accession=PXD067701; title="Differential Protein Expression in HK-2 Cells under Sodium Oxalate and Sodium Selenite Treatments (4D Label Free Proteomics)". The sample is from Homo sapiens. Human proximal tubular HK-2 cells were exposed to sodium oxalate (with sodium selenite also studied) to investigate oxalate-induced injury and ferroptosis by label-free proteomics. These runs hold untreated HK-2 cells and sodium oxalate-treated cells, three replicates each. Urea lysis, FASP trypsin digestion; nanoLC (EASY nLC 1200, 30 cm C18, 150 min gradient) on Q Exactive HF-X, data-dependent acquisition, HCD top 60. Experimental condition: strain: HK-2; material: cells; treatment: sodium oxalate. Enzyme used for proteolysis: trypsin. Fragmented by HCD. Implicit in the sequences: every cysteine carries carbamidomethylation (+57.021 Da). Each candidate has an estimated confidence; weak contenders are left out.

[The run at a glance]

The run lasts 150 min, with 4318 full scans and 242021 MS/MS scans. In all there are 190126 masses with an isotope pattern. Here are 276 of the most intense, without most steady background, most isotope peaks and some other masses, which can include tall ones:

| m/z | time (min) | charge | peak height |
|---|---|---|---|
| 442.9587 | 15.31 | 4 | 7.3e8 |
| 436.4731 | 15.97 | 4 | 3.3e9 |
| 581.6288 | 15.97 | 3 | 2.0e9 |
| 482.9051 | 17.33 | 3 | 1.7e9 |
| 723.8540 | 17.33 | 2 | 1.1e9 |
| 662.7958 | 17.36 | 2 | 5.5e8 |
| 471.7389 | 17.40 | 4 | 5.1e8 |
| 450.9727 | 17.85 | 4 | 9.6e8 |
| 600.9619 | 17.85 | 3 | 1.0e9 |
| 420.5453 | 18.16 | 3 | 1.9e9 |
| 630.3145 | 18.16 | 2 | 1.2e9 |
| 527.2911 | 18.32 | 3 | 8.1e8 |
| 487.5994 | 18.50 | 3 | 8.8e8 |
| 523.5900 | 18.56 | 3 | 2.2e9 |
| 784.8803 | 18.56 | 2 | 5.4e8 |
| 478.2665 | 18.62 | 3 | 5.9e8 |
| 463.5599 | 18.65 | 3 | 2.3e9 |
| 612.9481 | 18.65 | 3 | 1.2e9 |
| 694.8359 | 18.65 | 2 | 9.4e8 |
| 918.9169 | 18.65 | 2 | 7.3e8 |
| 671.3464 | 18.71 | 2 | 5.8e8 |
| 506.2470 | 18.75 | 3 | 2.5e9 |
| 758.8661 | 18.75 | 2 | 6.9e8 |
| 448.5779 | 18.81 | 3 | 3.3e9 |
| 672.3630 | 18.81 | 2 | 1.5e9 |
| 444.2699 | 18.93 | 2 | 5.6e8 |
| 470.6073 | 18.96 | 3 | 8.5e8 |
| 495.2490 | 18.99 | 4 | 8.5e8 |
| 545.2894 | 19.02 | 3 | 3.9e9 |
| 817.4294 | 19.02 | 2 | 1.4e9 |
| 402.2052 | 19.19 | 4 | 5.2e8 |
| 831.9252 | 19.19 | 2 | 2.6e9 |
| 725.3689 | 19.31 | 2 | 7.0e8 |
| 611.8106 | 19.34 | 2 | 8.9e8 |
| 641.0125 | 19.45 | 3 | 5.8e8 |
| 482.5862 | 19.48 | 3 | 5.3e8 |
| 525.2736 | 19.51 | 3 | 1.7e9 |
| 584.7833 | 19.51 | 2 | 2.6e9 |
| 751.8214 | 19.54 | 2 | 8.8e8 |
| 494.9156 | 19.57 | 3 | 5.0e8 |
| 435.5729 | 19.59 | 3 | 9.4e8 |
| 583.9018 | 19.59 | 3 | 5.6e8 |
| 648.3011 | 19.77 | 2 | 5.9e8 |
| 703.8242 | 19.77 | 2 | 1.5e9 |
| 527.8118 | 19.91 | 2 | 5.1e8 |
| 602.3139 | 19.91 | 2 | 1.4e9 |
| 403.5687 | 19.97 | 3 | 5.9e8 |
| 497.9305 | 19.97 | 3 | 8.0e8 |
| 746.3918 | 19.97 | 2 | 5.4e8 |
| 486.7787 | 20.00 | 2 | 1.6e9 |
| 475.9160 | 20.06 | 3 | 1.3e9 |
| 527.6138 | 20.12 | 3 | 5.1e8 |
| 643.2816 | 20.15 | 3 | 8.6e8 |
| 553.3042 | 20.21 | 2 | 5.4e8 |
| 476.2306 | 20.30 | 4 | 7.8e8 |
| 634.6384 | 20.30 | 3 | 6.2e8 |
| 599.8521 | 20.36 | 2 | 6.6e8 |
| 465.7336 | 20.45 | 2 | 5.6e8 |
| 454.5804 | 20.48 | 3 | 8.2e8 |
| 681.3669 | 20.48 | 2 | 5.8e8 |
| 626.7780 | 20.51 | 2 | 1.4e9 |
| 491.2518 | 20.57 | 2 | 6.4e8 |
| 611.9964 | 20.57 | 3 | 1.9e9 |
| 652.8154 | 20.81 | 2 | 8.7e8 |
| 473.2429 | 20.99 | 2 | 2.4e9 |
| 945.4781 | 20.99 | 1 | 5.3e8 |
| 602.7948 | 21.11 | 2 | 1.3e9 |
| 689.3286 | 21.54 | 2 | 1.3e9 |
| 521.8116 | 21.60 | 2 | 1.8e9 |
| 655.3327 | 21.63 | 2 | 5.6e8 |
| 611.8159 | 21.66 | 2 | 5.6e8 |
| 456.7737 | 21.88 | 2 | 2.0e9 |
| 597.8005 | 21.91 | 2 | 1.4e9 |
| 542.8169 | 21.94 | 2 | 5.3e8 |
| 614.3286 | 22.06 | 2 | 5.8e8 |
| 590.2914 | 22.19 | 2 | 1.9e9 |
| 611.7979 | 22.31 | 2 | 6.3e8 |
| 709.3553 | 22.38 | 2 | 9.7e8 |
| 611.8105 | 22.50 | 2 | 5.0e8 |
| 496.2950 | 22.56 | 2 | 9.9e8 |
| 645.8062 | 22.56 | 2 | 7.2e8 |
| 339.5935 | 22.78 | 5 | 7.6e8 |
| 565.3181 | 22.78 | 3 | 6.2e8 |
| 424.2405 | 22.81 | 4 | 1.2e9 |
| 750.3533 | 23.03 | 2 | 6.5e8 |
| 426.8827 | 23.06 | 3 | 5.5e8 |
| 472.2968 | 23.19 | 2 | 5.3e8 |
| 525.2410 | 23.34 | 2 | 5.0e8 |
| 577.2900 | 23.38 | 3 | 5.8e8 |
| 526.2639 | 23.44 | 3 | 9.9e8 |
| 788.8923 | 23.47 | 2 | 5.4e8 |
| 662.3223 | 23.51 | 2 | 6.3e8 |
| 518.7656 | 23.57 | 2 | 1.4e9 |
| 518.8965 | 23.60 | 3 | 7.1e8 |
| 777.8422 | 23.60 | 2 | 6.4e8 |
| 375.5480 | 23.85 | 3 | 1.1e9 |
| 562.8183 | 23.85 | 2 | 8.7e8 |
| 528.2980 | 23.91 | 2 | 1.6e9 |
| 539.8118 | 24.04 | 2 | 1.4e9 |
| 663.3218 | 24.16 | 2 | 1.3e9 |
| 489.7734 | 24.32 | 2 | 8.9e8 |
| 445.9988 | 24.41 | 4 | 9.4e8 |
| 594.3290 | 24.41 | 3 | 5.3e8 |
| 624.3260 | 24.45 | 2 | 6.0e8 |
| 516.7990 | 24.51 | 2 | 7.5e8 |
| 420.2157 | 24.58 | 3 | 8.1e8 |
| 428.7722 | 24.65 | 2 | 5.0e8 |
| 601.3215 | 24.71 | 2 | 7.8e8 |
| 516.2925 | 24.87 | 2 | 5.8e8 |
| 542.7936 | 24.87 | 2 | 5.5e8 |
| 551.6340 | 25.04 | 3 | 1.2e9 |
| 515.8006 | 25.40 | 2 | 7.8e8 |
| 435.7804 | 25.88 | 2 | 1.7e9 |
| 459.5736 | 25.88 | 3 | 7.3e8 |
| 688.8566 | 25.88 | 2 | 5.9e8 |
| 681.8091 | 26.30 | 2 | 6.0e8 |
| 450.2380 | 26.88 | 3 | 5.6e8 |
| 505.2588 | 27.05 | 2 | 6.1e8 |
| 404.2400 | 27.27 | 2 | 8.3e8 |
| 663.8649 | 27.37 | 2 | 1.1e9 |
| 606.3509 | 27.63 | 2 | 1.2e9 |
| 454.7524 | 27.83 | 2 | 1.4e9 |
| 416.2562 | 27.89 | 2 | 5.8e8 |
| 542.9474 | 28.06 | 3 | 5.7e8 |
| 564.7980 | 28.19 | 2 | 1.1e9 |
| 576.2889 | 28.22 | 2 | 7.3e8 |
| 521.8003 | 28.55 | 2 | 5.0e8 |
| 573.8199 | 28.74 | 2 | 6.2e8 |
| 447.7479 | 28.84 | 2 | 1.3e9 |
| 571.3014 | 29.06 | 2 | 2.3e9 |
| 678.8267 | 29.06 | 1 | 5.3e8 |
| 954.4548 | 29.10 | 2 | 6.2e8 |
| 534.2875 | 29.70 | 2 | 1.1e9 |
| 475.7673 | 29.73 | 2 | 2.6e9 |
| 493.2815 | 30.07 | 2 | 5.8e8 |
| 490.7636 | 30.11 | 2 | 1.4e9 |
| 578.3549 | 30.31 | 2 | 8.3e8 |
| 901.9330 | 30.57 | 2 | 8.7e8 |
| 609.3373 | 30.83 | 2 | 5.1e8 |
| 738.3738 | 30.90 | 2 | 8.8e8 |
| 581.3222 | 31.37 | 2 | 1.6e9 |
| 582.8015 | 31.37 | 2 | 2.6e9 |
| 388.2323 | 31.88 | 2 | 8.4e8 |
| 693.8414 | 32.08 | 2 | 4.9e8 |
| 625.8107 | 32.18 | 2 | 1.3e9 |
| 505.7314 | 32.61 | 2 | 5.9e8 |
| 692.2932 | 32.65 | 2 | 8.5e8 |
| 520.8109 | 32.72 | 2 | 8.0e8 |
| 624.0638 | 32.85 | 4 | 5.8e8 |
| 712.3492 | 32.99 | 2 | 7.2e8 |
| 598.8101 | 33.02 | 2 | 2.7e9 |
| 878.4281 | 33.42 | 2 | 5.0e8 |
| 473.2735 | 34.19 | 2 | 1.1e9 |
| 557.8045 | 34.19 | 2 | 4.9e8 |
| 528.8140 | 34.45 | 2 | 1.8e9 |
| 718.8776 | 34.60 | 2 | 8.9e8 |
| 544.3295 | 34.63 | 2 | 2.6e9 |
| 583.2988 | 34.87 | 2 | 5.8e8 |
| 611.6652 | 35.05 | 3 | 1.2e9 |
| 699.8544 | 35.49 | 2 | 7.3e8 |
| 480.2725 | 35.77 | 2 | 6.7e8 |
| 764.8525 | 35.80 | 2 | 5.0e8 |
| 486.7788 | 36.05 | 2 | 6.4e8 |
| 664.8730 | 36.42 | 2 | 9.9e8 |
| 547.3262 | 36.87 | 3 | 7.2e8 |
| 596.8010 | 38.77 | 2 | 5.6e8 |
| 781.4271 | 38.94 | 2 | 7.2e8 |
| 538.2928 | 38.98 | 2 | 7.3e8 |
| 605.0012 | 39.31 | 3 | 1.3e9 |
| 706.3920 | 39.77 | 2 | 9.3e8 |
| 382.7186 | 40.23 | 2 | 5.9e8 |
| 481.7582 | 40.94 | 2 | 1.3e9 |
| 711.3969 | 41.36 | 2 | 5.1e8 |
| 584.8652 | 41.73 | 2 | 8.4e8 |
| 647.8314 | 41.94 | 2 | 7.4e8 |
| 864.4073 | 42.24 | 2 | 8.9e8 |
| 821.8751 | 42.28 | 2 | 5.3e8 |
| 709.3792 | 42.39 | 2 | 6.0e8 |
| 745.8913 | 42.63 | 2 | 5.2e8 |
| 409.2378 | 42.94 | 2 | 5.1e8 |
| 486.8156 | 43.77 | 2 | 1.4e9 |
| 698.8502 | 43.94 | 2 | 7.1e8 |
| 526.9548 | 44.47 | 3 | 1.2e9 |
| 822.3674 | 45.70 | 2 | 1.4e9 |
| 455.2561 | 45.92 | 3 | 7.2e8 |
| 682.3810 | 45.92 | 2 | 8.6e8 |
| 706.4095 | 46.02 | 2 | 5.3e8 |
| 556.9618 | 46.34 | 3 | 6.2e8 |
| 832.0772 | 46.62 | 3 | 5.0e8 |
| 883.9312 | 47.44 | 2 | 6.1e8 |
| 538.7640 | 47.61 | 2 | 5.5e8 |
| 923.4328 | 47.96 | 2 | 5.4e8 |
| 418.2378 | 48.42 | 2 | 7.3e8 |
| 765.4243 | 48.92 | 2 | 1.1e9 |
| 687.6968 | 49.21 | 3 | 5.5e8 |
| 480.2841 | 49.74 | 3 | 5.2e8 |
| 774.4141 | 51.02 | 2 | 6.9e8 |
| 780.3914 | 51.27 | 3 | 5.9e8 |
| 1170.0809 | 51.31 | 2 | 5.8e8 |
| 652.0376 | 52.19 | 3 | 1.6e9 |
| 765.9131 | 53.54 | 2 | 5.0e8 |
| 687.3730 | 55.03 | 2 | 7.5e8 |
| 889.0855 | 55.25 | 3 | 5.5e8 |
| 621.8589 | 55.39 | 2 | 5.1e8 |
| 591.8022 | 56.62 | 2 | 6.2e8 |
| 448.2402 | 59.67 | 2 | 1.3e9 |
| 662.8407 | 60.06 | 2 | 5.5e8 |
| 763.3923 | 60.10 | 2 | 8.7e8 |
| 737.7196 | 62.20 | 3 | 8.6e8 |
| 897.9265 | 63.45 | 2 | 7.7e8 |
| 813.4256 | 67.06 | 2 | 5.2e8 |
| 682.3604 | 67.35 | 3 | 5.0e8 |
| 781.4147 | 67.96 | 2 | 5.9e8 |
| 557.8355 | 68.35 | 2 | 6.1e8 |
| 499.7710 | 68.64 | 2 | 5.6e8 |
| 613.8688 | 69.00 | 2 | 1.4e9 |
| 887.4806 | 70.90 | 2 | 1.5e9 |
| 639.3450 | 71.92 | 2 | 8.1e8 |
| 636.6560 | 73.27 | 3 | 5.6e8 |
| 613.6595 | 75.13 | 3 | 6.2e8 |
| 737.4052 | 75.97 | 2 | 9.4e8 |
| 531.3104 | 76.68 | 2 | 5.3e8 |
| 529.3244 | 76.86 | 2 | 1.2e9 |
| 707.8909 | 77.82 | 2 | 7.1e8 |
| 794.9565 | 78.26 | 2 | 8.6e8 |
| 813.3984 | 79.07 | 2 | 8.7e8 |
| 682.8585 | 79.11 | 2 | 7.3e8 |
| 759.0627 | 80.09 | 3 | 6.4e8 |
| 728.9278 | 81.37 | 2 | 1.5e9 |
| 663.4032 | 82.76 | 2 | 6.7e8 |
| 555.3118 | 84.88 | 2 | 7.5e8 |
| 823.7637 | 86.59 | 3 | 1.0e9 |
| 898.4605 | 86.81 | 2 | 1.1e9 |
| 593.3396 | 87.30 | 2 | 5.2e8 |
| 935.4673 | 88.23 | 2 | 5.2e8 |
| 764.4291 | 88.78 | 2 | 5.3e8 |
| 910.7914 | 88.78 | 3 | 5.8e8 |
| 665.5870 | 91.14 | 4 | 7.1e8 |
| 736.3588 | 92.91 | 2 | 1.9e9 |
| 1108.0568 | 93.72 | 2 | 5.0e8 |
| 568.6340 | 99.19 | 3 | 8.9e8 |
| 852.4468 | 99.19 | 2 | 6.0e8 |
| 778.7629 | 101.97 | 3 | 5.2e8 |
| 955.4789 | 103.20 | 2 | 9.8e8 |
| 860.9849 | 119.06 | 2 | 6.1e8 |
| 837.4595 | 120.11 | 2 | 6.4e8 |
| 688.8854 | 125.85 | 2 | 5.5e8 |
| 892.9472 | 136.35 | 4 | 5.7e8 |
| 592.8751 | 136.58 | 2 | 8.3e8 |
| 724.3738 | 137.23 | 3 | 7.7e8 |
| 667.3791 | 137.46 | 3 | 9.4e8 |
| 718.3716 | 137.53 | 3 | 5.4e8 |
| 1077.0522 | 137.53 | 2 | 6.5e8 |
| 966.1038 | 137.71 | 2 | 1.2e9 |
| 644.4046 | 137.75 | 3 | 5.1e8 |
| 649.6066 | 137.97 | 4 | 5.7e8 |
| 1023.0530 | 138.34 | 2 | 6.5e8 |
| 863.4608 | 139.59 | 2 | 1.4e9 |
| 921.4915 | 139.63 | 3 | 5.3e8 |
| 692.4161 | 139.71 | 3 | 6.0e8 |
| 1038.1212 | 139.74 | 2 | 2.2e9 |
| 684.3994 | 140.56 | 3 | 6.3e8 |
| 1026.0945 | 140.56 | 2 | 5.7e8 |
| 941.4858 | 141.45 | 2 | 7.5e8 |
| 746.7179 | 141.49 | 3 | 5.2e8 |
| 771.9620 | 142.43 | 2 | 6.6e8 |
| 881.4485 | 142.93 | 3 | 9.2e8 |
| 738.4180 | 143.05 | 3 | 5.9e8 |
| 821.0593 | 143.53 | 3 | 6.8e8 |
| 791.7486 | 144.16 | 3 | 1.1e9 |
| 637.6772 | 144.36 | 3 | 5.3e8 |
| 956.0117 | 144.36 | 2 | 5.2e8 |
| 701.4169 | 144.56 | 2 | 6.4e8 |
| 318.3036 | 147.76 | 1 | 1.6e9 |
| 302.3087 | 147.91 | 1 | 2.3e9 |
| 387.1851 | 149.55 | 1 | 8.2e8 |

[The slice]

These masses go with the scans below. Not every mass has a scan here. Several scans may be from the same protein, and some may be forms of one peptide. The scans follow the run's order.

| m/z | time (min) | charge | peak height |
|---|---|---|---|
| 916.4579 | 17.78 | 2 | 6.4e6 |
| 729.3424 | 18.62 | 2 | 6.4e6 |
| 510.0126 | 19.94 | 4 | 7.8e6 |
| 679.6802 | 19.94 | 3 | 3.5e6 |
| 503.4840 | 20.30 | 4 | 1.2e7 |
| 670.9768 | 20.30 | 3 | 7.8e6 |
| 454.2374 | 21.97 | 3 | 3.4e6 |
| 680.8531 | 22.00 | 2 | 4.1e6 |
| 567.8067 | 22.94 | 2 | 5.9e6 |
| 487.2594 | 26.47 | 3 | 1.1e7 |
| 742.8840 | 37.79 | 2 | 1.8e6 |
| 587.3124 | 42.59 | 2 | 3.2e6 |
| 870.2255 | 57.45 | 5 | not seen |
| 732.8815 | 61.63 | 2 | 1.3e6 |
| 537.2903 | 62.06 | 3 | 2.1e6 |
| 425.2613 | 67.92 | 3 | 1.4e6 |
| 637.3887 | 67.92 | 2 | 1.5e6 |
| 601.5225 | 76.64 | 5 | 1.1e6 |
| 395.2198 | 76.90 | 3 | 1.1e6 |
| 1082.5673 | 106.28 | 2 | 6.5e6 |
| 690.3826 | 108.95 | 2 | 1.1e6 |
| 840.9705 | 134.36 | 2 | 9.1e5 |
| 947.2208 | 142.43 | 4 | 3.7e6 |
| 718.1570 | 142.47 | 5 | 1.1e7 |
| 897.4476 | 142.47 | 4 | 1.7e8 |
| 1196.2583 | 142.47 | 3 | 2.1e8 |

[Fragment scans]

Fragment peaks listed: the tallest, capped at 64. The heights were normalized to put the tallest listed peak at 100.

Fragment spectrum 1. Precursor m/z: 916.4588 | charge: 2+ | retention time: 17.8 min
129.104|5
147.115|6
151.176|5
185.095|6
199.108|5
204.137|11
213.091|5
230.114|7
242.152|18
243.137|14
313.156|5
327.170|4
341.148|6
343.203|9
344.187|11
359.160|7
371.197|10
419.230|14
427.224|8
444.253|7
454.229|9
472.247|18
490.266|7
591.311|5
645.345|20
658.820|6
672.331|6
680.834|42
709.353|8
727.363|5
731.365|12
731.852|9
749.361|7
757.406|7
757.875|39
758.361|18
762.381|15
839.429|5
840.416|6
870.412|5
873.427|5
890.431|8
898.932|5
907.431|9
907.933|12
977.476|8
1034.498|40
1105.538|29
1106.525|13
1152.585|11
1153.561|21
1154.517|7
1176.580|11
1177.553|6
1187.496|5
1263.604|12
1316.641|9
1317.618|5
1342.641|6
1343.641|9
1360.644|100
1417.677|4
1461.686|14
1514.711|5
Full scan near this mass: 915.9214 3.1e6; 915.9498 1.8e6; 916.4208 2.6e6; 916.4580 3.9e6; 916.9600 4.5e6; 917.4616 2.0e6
Annotation:
* 147.115 = y1 +K
* 204.137 = y2 +G
* 419.230 = y4 +SQ
* 490.266 = y5 +A
* 591.311 = y6 +T
* 762.381 = y8 +GN
* 890.431 = y9 +Q
* 977.476 = y10 +S
* 1034.498 = y11 +G
* 1105.538 = y12 +A
* 1176.580 = y13 +A
* 1263.604 = y14 +S
* 1360.644 = y15 +P
* 680.834 = y15^2
* 731.365 = y16^2 +T
* 242.152 = b3 +GAL
* 371.197 = b4 +E
* 472.247 = b5 +T
* 727.363 = b8 +PSA
* 1342.641 = b15
* 129.104 = y1-H2O
* 873.427 = y9-NH3
* 1343.641 = y15-NH3
* 454.229 = b5-H2O
* 709.353 = b8-H2O
* 343.203 = a4
* 444.253 = a5
* 907.933 = parent-NH3^2
* 185.095 = int. PS
* 199.108 = int. TP
* 230.114 = int. SAA
* 243.137 = int. LE
* 327.170 = int. PSAA
* 344.187 = int. LET
Sequences that fit: {"GALETPSAAGSQGNTASQGK": "99%"}
Source protein: PALM2-AKAP2 fusion protein (PALM2AKAP2, Q9Y2D5)

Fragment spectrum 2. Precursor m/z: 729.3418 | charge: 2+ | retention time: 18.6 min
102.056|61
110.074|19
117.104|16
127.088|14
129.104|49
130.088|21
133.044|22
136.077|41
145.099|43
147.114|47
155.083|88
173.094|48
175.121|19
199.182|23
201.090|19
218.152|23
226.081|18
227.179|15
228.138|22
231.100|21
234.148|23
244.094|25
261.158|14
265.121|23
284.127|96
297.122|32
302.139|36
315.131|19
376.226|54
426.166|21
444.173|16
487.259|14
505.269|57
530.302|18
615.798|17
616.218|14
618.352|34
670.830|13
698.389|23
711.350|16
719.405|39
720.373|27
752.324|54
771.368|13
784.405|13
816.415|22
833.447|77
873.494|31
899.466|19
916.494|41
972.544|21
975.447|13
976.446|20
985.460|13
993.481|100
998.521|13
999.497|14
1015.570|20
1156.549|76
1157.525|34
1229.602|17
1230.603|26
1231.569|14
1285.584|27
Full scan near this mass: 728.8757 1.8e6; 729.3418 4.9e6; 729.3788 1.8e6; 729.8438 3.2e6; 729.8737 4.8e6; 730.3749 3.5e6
Annotation:
* 147.114 = y1 +K
* 218.152 = y2 +A
* 376.226 = y4 +GT
* 505.269 = y5 +E
* 618.352 = y6 +I
* 719.405 = y7 +T
* 833.447 = y8 +N
* 993.481 = y9 +C
* 1156.549 = y10 +Y
* 1285.584 = y11 +E
* 173.094 = b2 +AT
* 302.139 = b3 +E
* 129.104 = y1-H2O
* 130.088 = y1-NH3
* 487.259 = y5-H2O
* 816.415 = y8-NH3
* 976.446 = y9-NH3
* 155.083 = b2-H2O
* 284.127 = b3-H2O
* 145.099 = a2
* 231.100 = int. TE
* 102.056 = E immonium
* 133.044 = C(cam) immonium
* 136.077 = Y immonium
Sequences that fit: {"ATEYCNTIEGTAK": "99%"}
Source protein: Dynamin-1-like protein (DNM1L, O00429)

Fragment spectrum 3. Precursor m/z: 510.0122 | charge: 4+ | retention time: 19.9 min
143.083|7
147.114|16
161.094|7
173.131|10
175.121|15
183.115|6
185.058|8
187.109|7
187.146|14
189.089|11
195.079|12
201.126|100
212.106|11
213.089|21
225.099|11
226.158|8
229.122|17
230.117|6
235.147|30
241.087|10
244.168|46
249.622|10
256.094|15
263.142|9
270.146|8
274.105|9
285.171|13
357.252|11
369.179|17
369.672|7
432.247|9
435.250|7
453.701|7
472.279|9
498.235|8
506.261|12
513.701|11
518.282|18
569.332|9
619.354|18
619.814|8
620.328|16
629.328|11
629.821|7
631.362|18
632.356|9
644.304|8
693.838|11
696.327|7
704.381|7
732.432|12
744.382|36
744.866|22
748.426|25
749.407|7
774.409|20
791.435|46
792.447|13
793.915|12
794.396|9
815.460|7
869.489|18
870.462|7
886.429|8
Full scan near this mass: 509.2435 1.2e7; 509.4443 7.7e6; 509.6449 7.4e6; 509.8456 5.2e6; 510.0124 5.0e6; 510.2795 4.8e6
Annotation:
* 175.121 = y1 +R
* 506.261 = y4 +HGH
* 619.354 = y5 +L
* 732.432 = y6 +I
* 869.489 = y7 +H
* 435.250 = y7^2
* 629.328 = y10^2 +ECV
* 693.838 = y11^2 +E
* 744.382 = y12^2 +T
* 793.915 = y13^2 +V
* 263.142 = b2 +VY
* 620.328 = y10-H2O^2
* 644.304 = b11-H2O^2
* 235.147 = a2
Sequences that fit: {"VYSTVTEECVHILHGHR": "99%"}
Source protein: WD repeat-containing protein 75 (WDR75, Q8IWA0)

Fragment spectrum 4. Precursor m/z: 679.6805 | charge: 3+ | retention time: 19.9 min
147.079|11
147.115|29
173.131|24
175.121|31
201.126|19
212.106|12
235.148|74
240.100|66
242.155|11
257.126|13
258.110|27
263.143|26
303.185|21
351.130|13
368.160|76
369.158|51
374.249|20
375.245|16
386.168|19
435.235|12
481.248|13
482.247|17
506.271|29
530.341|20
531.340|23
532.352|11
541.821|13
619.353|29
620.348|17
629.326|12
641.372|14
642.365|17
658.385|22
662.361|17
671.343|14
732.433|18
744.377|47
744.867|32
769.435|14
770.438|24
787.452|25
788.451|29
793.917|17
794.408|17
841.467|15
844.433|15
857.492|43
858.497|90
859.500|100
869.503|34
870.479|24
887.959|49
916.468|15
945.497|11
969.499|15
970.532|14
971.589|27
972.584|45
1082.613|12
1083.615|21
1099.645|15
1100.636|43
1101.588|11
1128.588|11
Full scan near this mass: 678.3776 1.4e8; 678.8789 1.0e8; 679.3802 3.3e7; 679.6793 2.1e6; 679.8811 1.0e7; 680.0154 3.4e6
Same neutral mass as scan 3, in a different charge state and at about the same time. Shared peaks include that scan's y1, y4, y5, y6, y7, y10^2, y12^2 and y13^2.
Annotation:
* 175.121 = y1 +R
* 506.271 = y4 +HGH
* 619.353 = y5 +L
* 732.433 = y6 +I
* 869.503 = y7 +H
* 1128.588 = y9 +CV
* 629.326 = y10^2 +E
* 744.377 = y12^2 +TE
* 793.917 = y13^2 +V
* 844.433 = y14^2 +T
* 887.959 = y15^2 +S
* 263.143 = b2 +VY
* 235.148 = a2
Sequences that fit: {"VYSTVTEECVHILHGHR": "99%"}
Source protein: WD repeat-containing protein 75 (WDR75, Q8IWA0)

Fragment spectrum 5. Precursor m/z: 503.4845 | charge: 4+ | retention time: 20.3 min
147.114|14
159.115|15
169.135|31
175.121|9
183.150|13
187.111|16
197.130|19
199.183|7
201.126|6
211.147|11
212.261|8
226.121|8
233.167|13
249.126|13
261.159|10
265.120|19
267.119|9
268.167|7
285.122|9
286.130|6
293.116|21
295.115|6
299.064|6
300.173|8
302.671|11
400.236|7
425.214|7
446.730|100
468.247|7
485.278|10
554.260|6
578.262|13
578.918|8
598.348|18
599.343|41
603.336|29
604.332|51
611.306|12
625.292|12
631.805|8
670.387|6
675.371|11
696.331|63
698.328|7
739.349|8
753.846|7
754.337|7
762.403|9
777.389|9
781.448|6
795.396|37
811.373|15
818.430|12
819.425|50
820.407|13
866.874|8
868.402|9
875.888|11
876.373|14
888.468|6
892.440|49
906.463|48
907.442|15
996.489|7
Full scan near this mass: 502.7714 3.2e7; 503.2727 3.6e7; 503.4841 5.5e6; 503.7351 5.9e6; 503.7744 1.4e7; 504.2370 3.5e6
Annotation:
* 175.121 = y1 +R
* 611.306 = y4 +YCI
* 739.349 = y5 +Q
* 868.402 = y6 +E
* 996.489 = y7 +K
* 631.805 = y9^2 +HE
* 696.331 = y10^2 +E
* 753.846 = y11^2 +D
* 875.888 = y13^2 +ED
* 261.159 = b2 +LF
* 554.260 = y8-H2O^2
* 866.874 = y13-H2O^2
* 233.167 = a2
Sequences that fit: {"LFEDDEHEKEQYCIR": "99%"}
Source protein: PALM2-AKAP2 fusion protein (PALM2AKAP2, Q9Y2D5)

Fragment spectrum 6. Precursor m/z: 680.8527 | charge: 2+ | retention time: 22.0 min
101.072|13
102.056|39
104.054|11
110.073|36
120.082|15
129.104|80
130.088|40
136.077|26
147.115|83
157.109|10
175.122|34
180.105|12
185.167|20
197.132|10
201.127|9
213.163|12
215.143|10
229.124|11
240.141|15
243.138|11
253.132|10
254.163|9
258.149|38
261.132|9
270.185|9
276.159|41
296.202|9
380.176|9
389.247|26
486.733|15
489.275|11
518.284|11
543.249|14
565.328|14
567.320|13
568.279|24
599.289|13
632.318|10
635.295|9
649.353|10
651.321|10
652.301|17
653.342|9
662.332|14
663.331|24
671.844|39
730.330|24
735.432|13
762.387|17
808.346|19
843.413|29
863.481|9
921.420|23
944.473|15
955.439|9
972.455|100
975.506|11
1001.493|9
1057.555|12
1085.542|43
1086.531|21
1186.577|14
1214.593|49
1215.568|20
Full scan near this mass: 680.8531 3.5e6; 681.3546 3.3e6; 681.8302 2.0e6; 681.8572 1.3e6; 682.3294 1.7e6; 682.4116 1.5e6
Annotation:
* 147.115 = y1 +K
* 276.159 = y2 +E
* 389.247 = y3 +L
* 518.284 = y4 +E
* 254.163 = b2 +RP
* 599.289 = b5 +SEE
* 730.330 = b6 +M
* 843.413 = b7 +L
* 972.455 = b8 +E
* 486.733 = b8^2
* 1085.542 = b9 +L
* 1214.593 = b10 +E
* 129.104 = y1-H2O
* 130.088 = y1-NH3
* 258.149 = y2-H2O
* 1186.577 = y10-H2O
* 955.439 = b8-NH3
* 1057.555 = a9
* 671.844 = parent-H2O^2
* 215.143 = int. LE-CO
* 243.138 = int. LE
* 102.056 = E immonium
* 104.054 = M immonium
Sequences that fit: {"RPSEEMLELEK": "99%"}
Source protein: PALM2-AKAP2 fusion protein (PALM2AKAP2, Q9Y2D5)

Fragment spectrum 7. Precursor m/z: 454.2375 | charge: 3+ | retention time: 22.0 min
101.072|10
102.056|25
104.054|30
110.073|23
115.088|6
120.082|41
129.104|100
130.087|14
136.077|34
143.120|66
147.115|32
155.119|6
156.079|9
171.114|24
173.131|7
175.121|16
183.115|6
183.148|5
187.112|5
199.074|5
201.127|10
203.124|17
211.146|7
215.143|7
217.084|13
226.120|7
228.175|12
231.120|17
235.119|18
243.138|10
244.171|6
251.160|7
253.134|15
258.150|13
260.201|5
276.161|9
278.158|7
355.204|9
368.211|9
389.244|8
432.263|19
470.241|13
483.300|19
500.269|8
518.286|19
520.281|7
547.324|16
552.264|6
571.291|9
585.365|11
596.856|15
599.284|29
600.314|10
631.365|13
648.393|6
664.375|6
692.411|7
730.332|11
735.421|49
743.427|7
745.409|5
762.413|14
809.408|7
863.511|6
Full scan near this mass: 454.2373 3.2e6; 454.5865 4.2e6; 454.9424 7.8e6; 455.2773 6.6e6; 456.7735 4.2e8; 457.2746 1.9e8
Same neutral mass as scan 6, at another charge and at about the same time. The peaks in common include scan 6's b5, b6, y1, y2, y3 and y4.
Annotation:
* 147.115 = y1 +K
* 276.161 = y2 +E
* 389.244 = y3 +L
* 518.286 = y4 +E
* 631.365 = y5 +L
* 762.413 = y6 +M
* 470.241 = b4
* 599.284 = b5 +E
* 730.332 = b6 +M
* 129.104 = y1-H2O
* 130.087 = y1-NH3
* 258.150 = y2-H2O
* 500.269 = y4-H2O
* 571.291 = a5
* 102.056 = E immonium
* 104.054 = M immonium
Sequences that fit: {"RPSEEMLELEK": "99%"}
Source protein: PALM2-AKAP2 fusion protein (PALM2AKAP2, Q9Y2D5)

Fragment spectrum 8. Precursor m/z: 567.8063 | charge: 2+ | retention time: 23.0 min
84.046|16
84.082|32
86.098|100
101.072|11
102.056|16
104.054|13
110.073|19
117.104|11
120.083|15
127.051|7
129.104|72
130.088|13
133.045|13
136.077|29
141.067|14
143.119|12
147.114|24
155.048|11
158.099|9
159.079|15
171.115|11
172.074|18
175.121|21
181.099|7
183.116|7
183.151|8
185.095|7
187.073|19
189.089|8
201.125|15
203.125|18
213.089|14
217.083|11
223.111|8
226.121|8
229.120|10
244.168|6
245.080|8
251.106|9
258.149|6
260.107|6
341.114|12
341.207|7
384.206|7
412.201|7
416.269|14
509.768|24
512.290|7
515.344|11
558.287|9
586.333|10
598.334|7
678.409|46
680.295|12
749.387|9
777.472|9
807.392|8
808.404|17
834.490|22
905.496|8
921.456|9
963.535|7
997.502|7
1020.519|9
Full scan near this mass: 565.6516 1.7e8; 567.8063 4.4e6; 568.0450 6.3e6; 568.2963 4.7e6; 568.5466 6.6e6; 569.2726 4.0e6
Annotation:
* 175.121 = y1 +R
* 416.269 = y4 +AAV
* 515.344 = y5 +V
* 678.409 = y6 +Y
* 777.472 = y7 +V
* 834.490 = y8 +G
* 963.535 = y9 +E
* 172.074 = b2 +GN
* 155.048 = b2-NH3
* 341.114 = b4-NH3
* 84.046 = E-H2O immonium
* 102.056 = E immonium
* 136.077 = Y immonium
Sequences that fit: {"GNEGVYVAAVR": "99%"}
Source protein: WD repeat-containing protein 75 (WDR75, Q8IWA0)

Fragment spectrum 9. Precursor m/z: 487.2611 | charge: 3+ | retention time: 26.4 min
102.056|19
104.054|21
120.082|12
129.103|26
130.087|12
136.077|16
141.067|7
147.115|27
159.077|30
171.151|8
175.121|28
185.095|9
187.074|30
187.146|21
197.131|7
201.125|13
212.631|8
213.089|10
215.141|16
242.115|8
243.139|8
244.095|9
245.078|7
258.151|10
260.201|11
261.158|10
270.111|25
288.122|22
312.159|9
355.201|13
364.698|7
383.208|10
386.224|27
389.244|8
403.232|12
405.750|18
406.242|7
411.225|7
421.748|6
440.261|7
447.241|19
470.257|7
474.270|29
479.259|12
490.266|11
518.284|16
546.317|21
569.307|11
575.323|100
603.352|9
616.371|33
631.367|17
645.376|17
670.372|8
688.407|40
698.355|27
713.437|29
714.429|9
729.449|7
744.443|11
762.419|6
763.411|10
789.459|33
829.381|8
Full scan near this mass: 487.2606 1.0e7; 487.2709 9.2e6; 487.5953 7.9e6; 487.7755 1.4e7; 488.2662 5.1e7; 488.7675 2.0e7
Relative to scan 6, this peptide measures about 99.07 Da heavier. Shared peaks include that scan's y1, y3 and y4. Shifted by that mass: scan 6's b5 to 698.355 (b6 here).
Annotation:
* 147.115 = y1 +K
* 389.244 = y3 +LE
* 518.284 = y4 +E
* 631.367 = y5 +L
* 762.419 = y6 +M
* 440.261 = b4
* 569.307 = b5 +E
* 698.355 = b6 +E
* 829.381 = b7 +M
* 129.103 = y1-H2O
* 130.087 = y1-NH3
* 258.151 = y2-H2O
* 120.082 = b2-NH3^2
* 102.056 = E immonium
* 104.054 = M immonium
Sequences that fit: {"VRPSEEMLELEK": "99%"}
Source protein: PALM2-AKAP2 fusion protein (PALM2AKAP2, Q9Y2D5)

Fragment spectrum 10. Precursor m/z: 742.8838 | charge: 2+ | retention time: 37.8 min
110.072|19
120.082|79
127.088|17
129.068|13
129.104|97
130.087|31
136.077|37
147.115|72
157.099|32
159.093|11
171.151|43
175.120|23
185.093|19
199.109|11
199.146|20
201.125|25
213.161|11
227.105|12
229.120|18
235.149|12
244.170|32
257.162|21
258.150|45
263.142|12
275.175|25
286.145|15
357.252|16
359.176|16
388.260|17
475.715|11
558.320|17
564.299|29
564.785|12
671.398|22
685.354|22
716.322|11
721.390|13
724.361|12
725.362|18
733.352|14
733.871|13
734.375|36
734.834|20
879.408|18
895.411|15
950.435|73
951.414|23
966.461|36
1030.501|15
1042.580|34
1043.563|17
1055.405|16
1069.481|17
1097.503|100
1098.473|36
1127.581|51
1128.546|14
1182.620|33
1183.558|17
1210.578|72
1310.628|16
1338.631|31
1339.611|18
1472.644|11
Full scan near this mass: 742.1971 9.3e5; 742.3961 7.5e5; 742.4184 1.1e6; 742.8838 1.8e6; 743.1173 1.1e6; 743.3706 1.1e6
Annotation:
* 147.115 = y1 +K
* 275.175 = y2 +Q
* 388.260 = y3 +L
* 685.354 = y11^2
* 716.322 = b6
* 879.408 = b7 +Y
* 950.435 = b8 +A
* 475.715 = b8^2
* 1097.503 = b9 +F
* 1210.578 = b10 +L
* 1338.631 = b11 +Q
* 129.104 = y1-H2O
* 130.087 = y1-NH3
* 257.162 = y2-H2O
* 258.150 = y2-NH3
* 733.871 = parent-H2O^2
* 734.375 = parent-NH3^2
* 120.082 = F immonium
* 136.077 = Y immonium
Sequences that fit: {"DSIRDEYAFLQK": "99%"}
Source protein: Dynamin-1-like protein (DNM1L, O00429)

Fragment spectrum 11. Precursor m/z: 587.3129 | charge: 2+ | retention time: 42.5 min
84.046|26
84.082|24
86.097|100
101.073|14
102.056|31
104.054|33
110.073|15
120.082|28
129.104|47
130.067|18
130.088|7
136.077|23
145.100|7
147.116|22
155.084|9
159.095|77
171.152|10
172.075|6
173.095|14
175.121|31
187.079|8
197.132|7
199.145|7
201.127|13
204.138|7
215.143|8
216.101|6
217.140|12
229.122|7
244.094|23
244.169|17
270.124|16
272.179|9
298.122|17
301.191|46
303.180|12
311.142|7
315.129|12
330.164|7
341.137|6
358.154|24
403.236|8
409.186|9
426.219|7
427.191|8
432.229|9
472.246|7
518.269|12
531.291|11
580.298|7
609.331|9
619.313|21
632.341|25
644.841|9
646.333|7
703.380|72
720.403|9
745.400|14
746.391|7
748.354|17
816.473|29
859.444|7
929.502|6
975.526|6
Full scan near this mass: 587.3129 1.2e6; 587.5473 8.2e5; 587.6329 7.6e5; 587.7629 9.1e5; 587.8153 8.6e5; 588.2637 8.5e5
Annotation:
* 175.121 = y1 +R
* 303.180 = y2 +Q
* 432.229 = y3 +E
* 531.291 = y4 +V
* 632.341 = y5 +T
* 703.380 = y6 +A
* 816.473 = y7 +L
* 172.075 = b2 +GN
* 358.154 = b3 +W
* 330.164 = a3
* 84.046 = E-H2O immonium
* 86.097 = L/I immonium
* 101.073 = Q immonium
* 102.056 = E immonium
* 159.095 = W immonium
Sequences that fit: {"GNWLATVEQR": "99%"}
Source protein: WD repeat-containing protein 75 (WDR75, Q8IWA0)

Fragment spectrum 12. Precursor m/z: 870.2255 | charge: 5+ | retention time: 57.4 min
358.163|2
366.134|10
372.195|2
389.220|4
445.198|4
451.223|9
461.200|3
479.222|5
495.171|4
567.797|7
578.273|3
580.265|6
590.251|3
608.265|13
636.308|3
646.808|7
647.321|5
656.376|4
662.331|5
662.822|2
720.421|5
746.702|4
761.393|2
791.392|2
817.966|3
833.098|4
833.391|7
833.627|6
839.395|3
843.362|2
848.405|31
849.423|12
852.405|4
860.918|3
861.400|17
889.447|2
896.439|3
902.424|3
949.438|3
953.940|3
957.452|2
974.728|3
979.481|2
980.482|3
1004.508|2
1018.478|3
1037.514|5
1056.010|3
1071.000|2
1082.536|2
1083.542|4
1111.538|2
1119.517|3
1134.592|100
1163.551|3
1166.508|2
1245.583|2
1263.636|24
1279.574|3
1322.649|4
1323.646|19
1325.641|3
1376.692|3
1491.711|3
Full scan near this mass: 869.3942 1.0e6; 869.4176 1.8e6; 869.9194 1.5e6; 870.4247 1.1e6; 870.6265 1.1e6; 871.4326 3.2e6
Annotation:
* 889.447 = y8
* 1018.478 = y9 +E
* 578.273 = y10^2 +H
* 646.808 = y11^2 +H
* 896.439 = y16^2
* 953.940 = y17^2 +N[Deamidated]
* 636.308 = y17^3
* 1071.000 = y19^2 +PH
* 1119.517 = y20^2 +P
* 746.702 = y20^3
Sequences that fit: {"SVPGITSTPHPMDHPSAFYSPPHN[Deamidated]GLLTDHHESLDNDVAR": "35%", "SVPGITSTPHPMDHPSAFYSPPHNGLLTDHHESLDNDVAR at M+1": "20%"}
Source protein: PALM2-AKAP2 fusion protein (PALM2AKAP2, Q9Y2D5), if the peptide is right

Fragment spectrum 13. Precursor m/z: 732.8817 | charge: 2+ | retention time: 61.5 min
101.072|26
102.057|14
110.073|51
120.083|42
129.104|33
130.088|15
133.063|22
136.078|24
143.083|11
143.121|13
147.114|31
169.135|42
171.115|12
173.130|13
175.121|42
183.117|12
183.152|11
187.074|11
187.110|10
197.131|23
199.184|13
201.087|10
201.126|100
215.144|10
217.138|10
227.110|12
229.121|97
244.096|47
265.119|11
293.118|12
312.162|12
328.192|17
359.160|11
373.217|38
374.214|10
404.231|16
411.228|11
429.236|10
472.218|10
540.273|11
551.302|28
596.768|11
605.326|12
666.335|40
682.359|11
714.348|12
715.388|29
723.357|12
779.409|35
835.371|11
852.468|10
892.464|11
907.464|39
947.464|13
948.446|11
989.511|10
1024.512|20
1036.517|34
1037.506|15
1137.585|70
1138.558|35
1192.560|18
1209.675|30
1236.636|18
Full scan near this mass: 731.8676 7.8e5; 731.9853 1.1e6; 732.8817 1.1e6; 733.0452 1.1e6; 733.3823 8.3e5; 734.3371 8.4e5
Annotation:
* 175.121 = y1 +R
* 404.231 = y4 +SAA
* 551.302 = y5 +F
* 666.335 = y6 +D
* 779.409 = y7 +I
* 907.464 = y8 +Q
* 1036.517 = y9 +E
* 1137.585 = y10 +T
* 1236.636 = y11 +V
* 229.121 = b2 +DI
* 328.192 = b3 +V
* 429.236 = b4 +T
* 411.228 = b4-H2O
* 540.273 = b5-H2O
* 201.126 = a2
* 359.160 = int. TEQ
* 101.072 = Q immonium
* 102.057 = E immonium
* 120.083 = F immonium
Sequences that fit: {"DIVTEQIDFSAAR": "99%"}
Source protein: PALM2-AKAP2 fusion protein (PALM2AKAP2, Q9Y2D5)

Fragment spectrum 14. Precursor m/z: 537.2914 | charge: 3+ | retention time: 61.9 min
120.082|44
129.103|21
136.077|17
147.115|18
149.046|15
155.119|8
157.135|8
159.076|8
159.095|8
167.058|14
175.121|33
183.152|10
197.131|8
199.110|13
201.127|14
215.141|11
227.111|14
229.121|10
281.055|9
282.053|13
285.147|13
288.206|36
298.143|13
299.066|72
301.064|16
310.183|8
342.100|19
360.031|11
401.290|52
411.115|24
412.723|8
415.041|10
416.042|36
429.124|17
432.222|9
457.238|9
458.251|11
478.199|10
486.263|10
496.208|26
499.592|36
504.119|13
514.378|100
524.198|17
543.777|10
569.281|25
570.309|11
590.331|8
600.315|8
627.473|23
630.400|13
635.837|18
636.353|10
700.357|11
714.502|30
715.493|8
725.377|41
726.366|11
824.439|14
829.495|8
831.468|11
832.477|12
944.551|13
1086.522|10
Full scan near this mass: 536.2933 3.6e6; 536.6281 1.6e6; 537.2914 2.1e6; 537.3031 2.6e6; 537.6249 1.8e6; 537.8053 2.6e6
Annotation:
* 175.121 = y1 +R
* 432.222 = y3 +QE
* 569.281 = y4 +H
* 285.147 = y4^2
* 725.377 = y6 +GV
* 824.439 = y7 +V
* 412.723 = y7^2
* 486.263 = y8^2 +F
* 1086.522 = y9 +D
* 543.777 = y9^2
* 600.315 = y10^2 +L
* 635.837 = y11^2 +A
* 700.357 = y12^2 +E
* 499.592 = y13^3 +P
* 183.152 = a2
* 298.143 = int. PEA
* 120.082 = F immonium
Sequences that fit: {"LPEALDFVGVHQER": "99%"}
Source protein: Nucleoporin NUP188 (NUP188, Q5SRE5)

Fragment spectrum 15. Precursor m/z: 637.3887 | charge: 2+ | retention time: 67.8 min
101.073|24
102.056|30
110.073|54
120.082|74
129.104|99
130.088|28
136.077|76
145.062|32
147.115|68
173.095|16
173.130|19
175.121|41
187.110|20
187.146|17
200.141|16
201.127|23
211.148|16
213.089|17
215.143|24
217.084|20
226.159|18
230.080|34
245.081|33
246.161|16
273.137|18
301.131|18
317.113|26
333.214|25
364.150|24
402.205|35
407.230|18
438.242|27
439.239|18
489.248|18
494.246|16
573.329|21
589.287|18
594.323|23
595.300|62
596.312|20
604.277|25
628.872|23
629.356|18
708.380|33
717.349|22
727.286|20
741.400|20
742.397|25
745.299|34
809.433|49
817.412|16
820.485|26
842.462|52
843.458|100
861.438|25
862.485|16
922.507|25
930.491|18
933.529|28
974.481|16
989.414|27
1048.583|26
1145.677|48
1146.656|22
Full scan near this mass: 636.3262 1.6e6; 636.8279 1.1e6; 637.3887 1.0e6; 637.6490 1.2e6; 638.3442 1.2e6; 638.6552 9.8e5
Annotation:
* 147.115 = y1 +K
* 333.214 = y3 +SV
* 820.485 = y7
* 1048.583 = y9 +DI
* 1145.677 = y10 +P
* 573.329 = y10^2
* 226.159 = b2 +KP
* 842.462 = b7
* 129.104 = y1-H2O
* 130.088 = y1-NH3
* 628.872 = parent-NH3^2
* 120.082 = F immonium
Sequences that fit: {"KPDIFQLVSVK": "95%"}
Source protein: WD repeat-containing protein 75 (WDR75, Q8IWA0)

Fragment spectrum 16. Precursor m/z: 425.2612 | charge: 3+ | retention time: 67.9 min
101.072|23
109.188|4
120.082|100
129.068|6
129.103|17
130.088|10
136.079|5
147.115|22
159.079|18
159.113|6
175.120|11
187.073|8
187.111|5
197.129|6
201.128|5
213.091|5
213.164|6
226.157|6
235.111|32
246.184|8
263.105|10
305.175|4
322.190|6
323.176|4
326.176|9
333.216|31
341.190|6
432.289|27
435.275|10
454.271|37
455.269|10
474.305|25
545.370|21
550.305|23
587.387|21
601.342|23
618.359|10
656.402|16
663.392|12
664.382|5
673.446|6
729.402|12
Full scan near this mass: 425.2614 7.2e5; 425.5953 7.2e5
Same neutral mass as scan 15, in a different charge state and at about the same time. The peaks in common include that scan's b2, y1 and y3.
Annotation:
* 147.115 = y1 +K
* 246.184 = y2 +V
* 333.216 = y3 +S
* 432.289 = y4 +V
* 545.370 = y5 +L
* 226.157 = b2 +KP
* 341.190 = b3 +D
* 454.271 = b4 +I
* 601.342 = b5 +F
* 729.402 = b6 +Q
* 129.103 = y1-H2O
* 130.088 = y1-NH3
* 656.402 = y6-NH3
* 323.176 = b3-H2O
* 159.113 = int. VS-CO
* 187.111 = int. VS
* 213.091 = int. PD
* 213.164 = int. LV
* 326.176 = int. PDI
* 101.072 = Q immonium
* 120.082 = F immonium
Sequences that fit: {"KPDIFQLVSVK": "99%"}
Source protein: WD repeat-containing protein 75 (WDR75, Q8IWA0)

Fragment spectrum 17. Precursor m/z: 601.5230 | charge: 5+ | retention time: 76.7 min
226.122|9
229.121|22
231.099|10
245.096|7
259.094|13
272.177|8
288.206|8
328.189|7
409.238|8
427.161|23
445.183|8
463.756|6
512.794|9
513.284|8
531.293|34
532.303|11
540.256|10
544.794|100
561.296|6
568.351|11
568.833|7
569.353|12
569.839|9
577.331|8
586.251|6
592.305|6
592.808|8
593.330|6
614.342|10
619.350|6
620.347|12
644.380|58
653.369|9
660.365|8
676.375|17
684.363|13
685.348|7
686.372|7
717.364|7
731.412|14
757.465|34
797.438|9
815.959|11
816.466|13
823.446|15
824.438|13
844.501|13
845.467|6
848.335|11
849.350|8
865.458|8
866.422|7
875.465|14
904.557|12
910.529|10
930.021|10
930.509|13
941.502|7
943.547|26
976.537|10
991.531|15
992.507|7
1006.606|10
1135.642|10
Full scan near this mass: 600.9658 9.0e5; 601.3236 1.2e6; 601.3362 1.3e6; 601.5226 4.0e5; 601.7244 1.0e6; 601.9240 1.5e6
Annotation:
* 1006.606 = y10
* 815.959 = y15^2
* 577.331 = y16^3 +V
* 930.021 = y17^2 +E
* 620.347 = y17^3
* 653.369 = y18^3 +V
* 586.251 = b5
* 848.335 = b7 +FD
* 816.466 = y15^2 isotope
Sequences that fit: {"EQQEAFDVVVEVTEEHKPSAVAHVVVK": "90%"}
Source protein: Protocadherin Fat 1 (FAT1, Q14517)

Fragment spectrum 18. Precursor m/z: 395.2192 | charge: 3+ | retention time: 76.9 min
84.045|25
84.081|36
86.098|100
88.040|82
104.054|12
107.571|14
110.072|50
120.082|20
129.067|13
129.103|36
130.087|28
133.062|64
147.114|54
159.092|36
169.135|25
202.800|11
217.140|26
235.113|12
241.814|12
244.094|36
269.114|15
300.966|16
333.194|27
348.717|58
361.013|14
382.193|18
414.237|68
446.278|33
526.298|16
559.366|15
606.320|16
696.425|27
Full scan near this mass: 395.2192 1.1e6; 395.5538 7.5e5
Annotation:
* 147.114 = y1 +K
* 333.194 = y2 +W
* 446.278 = y3 +L
* 559.366 = y4 +L
* 696.425 = y5 +H
* 348.717 = y5^2
* 414.237 = y6^2 +M
* 244.094 = b2 +DQ
* 129.103 = y1-H2O
* 130.087 = y1-NH3
* 526.298 = y8-NH3^2
* 88.040 = a1
* 382.193 = int. LMH
* 84.045 = Q-NH3 immonium
* 84.081 = K-NH3 immonium
* 86.098 = L/I immonium
* 104.054 = M immonium
* 110.072 = H immonium
* 159.092 = W immonium
Sequences that fit: {"DQLMHLLWK": "99%"}
Source protein: NADH-ubiquinone oxidoreductase chain 1 (MT-ND1, P03886)

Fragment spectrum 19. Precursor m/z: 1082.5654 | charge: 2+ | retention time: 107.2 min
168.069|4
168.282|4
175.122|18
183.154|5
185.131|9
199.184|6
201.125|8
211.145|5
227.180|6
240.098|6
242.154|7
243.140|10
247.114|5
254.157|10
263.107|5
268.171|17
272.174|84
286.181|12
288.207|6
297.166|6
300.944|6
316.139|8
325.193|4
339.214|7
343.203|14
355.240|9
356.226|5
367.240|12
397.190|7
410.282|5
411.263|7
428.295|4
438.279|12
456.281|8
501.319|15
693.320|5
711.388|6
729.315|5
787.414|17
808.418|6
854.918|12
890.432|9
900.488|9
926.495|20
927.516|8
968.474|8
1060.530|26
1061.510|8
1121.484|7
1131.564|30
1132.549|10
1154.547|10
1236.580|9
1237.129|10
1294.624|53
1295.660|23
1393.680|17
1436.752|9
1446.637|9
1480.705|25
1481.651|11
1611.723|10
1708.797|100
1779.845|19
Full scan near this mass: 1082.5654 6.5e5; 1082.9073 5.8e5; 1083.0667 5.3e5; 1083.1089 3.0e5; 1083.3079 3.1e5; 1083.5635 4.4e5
Annotation:
* 175.122 = y1 +R
* 288.207 = y2 +I
* 501.319 = y5 +AAA
* 787.414 = y8 +GND
* 900.488 = y9 +L
* 1060.530 = y10 +C
* 1131.564 = y11 +A
* 1294.624 = y12 +Y
* 1393.680 = y13 +V
* 1480.705 = y14 +S
* 1708.797 = y16 +PM
* 854.918 = y16^2
* 1779.845 = y17 +A
* 890.432 = y17^2
* 185.131 = b2 +LA
* 286.181 = b3 +T
* 456.281 = b5 +VA
* 268.171 = b3-H2O
* 367.240 = b4-H2O
* 438.279 = b5-H2O
* 201.125 = int. TV
Sequences that fit: {"LATVAPMSVYACLGNDAAAIR": "99%"}
Source protein: Nucleoporin NUP188 (NUP188, Q5SRE5)

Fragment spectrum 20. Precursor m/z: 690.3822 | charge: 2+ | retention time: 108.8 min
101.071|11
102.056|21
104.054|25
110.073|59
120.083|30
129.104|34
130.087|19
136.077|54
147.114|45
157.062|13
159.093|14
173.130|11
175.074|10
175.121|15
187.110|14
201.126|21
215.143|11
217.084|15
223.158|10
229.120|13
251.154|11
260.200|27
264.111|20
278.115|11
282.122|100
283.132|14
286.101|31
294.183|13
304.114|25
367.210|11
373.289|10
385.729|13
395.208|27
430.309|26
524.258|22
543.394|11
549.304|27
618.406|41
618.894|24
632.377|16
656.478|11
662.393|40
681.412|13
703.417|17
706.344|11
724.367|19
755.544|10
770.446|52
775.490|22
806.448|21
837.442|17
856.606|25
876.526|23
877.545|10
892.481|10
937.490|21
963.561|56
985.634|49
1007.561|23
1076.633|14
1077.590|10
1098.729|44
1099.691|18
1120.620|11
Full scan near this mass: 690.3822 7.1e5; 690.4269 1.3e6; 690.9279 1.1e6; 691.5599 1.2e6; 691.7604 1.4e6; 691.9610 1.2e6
Annotation:
* 175.121 = y1 +R
* 549.304 = y5
* 662.393 = y6 +L
* 775.490 = y7 +L
* 876.526 = y8 +T
* 963.561 = y9 +S
* 1076.633 = y10 +L
* 175.074 = b2 +SS
* 304.114 = b3 +E
* 157.062 = b2-H2O
* 286.101 = b3-H2O
* 102.056 = E immonium
Sequences that fit: {"SSELSTLLSSLSR": "99%"}
Source protein: Nucleoporin NUP188 (NUP188, Q5SRE5)

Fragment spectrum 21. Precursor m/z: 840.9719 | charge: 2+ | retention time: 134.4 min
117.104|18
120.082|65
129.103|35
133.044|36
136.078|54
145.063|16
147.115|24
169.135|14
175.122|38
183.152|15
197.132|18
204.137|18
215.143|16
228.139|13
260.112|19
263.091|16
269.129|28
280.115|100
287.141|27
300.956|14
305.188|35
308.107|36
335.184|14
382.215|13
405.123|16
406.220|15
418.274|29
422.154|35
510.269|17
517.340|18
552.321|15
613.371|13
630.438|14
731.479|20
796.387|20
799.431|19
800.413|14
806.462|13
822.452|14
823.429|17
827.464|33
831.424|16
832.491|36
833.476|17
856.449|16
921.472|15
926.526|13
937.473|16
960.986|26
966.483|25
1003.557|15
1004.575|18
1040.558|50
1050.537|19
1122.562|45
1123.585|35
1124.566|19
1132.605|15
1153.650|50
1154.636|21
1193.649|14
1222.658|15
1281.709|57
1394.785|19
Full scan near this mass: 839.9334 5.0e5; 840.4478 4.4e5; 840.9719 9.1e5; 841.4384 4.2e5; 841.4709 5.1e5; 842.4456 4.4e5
Annotation:
* 175.122 = y1 +R
* 552.321 = y4 +YLT
* 827.464 = y6 +FQ
* 926.526 = y7 +V
* 1040.558 = y8 +N
* 1153.650 = y9 +L
* 1281.709 = y10 +Q
* 1394.785 = y11 +I
* 287.141 = b4
* 269.129 = b4-H2O
* 382.215 = b5-H2O
* 510.269 = b6-H2O
* 120.082 = F immonium
* 136.078 = Y immonium
Sequences that fit: {"GGTAIQLNVFQYLTR": "99%"}
Source protein: Nucleoporin NUP188 (NUP188, Q5SRE5)

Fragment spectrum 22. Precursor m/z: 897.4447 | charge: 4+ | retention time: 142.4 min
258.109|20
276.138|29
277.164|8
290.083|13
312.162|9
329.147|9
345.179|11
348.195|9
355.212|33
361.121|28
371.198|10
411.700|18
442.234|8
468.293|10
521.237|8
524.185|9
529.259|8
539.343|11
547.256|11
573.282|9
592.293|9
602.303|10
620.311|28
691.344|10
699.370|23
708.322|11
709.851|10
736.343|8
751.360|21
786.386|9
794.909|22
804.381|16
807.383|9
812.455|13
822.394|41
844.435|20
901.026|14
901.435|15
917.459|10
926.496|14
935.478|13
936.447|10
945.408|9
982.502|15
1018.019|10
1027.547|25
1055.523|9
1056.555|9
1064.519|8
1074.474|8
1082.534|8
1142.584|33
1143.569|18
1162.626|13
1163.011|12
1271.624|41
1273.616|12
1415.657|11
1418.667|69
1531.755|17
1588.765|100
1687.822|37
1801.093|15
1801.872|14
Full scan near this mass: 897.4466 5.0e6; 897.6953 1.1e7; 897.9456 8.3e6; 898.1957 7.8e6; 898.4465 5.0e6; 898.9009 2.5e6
Annotation:
* 355.212 = y3 +HAK
* 468.293 = y4 +I
* 539.343 = y5 +A
* 699.370 = y6 +C
* 812.455 = y7 +L
* 926.496 = y8 +N
* 1027.547 = y9 +T
* 1142.584 = y10 +D
* 1271.624 = y11 +E
* 1418.667 = y12 +F
* 709.851 = y12^2
* 1531.755 = y13 +L
* 1588.765 = y14 +G
* 794.909 = y14^2
* 1687.822 = y15 +V
* 844.435 = y15^2
* 982.502 = y17^2 +YL
* 1018.019 = y18^2 +A
* 1082.534 = y19^2 +E
* 276.138 = b2 +FQ
* 521.237 = b5 +SSA
* 620.311 = b6 +V
* 751.360 = b7 +M
* 822.394 = b8 +A
* 935.478 = b9 +L
* 786.386 = y14-NH3^2
* 602.303 = b6-H2O
* 804.381 = b8-H2O
* 917.459 = b9-H2O
* 258.109 = int. QE
* 290.083 = int. CE
* 329.147 = int. QEA
* 345.179 = int. SSAV
* 348.195 = int. AYL
* 361.121 = int. EAC
* 371.198 = int. LQE
* 442.234 = int. ALQE
* 524.185 = int. CEAY
Sequences that fit: {"FQSSAVMALQEACEAYLVGLFEDTNLCAIHAK": "99%"}
Source protein: Histone H3.1 (H3C1, P68431)

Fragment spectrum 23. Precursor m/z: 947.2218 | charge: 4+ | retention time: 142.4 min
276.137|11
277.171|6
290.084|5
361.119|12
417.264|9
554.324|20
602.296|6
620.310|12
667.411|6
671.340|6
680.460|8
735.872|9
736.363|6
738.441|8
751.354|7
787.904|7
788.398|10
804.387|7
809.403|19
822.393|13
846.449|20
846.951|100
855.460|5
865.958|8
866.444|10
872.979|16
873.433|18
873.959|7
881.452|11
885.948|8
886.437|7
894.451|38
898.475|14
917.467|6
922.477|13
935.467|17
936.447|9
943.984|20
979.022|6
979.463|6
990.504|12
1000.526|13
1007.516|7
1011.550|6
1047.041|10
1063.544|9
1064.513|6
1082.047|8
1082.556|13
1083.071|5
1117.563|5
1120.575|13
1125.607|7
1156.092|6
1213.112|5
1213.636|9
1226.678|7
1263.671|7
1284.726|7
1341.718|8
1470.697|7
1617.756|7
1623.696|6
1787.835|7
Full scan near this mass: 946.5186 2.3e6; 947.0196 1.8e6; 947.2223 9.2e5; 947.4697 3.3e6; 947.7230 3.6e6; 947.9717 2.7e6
Relative to scan 22, the neutral mass is about 199.11 Da heavier. Recurring here: that scan's b2, b6, b7, b8 and b9. Moved by the same mass: that scan's y3 to 554.324 (y4 here), y4 to 667.411 (y5 here), y5 to 738.441 (y6 here), y6 to 898.475 (y7 here), y7 to 1011.550 (y8 here).
Annotation:
* 417.264 = y3 +AK[Carbamyl]R
* 554.324 = y4 +H
* 667.411 = y5 +I
* 738.441 = y6 +A
* 898.475 = y7 +C
* 1011.550 = y8 +L
* 1125.607 = y9 +N
* 671.340 = y11^2 +DT
* 1470.697 = y12 +E
* 735.872 = y12^2
* 1617.756 = y13 +F
* 809.403 = y13^2
* 894.451 = y15^2 +GL
* 943.984 = y16^2 +V
* 1000.526 = y17^2 +L
* 1082.047 = y18^2 +Y
* 1117.563 = y19^2 +A
* 788.398 = y20^3 +E
* 276.137 = b2 +FQ
* 620.310 = b6
* 751.354 = b7 +M
* 822.393 = b8 +A
* 935.467 = b9 +L
* 1063.544 = b10 +Q
* 1623.696 = b15
* 881.452 = y7-NH3
* 885.948 = y15-NH3^2
* 602.296 = b6-H2O
* 804.387 = b8-H2O
* 917.467 = b9-H2O
* 290.084 = int. CE
* 361.119 = int. EAC
* 1082.556 = y18^2 isotope
Sequences that fit: {"FQSSAVMALQEACEAYLVGLFEDTNLCAIHAK[Carbamyl]R": "85%"}
Source protein: Histone H3.1 (H3C1, P68431)

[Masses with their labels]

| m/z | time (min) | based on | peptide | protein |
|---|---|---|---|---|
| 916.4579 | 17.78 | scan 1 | GALETPSAAGSQGNTASQGK | PALM2AKAP2 |
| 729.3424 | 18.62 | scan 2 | ATEYCNTIEGTAK | DNM1L |
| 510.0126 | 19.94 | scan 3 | VYSTVTEECVHILHGHR | WDR75 |
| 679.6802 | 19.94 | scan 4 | VYSTVTEECVHILHGHR | WDR75 |
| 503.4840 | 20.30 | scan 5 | LFEDDEHEKEQYCIR | PALM2AKAP2 |
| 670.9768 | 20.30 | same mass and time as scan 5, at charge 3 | LFEDDEHEKEQYCIR | PALM2AKAP2 |
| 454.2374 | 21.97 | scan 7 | RPSEEMLELEK | PALM2AKAP2 |
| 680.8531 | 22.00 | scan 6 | RPSEEMLELEK | PALM2AKAP2 |
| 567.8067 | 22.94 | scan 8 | GNEGVYVAAVR | WDR75 |
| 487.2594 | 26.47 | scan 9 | VRPSEEMLELEK | PALM2AKAP2 |
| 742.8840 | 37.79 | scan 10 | DSIRDEYAFLQK | DNM1L |
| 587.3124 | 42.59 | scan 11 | GNWLATVEQR | WDR75 |
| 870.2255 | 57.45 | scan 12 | SVPGITSTPHPMDHPSAFYSPPHN[Deamidated]GLLTDHHESLDNDVAR (only a guess) | PALM2AKAP2, if the peptide is right |
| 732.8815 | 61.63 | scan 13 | DIVTEQIDFSAAR | PALM2AKAP2 |
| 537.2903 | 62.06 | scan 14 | LPEALDFVGVHQER | NUP188 |
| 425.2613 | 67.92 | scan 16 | KPDIFQLVSVK | WDR75 |
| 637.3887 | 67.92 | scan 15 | KPDIFQLVSVK | WDR75 |
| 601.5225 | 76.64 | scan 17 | EQQEAFDVVVEVTEEHKPSAVAHVVVK | FAT1 |
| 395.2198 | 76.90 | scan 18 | DQLMHLLWK | MT-ND1 |
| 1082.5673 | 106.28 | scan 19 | LATVAPMSVYACLGNDAAAIR | NUP188 |
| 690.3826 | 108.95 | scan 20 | SSELSTLLSSLSR | NUP188 |
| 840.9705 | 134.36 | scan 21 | GGTAIQLNVFQYLTR | NUP188 |
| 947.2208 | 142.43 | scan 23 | FQSSAVMALQEACEAYLVGLFEDTNLCAIHAK[Carbamyl]R | H3C1 |
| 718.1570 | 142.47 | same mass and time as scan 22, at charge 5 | FQSSAVMALQEACEAYLVGLFEDTNLCAIHAK | H3C1 |
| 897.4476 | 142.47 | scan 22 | FQSSAVMALQEACEAYLVGLFEDTNLCAIHAK | H3C1 |
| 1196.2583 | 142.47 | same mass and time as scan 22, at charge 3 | FQSSAVMALQEACEAYLVGLFEDTNLCAIHAK | H3C1 |

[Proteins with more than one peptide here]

- Scans 1, 5, 6, 7, 9 and 13: 5 peptides of PALM2-AKAP2 fusion protein (PALM2AKAP2, Q9Y2D5). These scans cover residues 424-438, 440-451, 546-558 and 626-645 of its 1103 residues. Scan 12 may belong here too.
- Scans 2 and 10: 2 peptides of Dynamin-1-like protein (DNM1L, O00429). These scans cover residues 260-271 and 341-353 of its 736 residues.
- Scans 3, 4, 8, 11, 15 and 16: 4 peptides of WD repeat-containing protein 75 (WDR75, Q8IWA0). These scans cover residues 41-57, 123-133, 164-174 and 399-408 of its 830 residues.
- Scans 14, 19, 20 and 21: 4 peptides of Nucleoporin NUP188 (NUP188, Q5SRE5). These scans cover residues 346-360, 878-898, 1416-1429 and 1688-1700 of its 1749 residues.
- Scans 22 and 23: 2 peptides of Histone H3.1 (H3C1, P68431). These scans cover residues 85-117 of its 136 residues.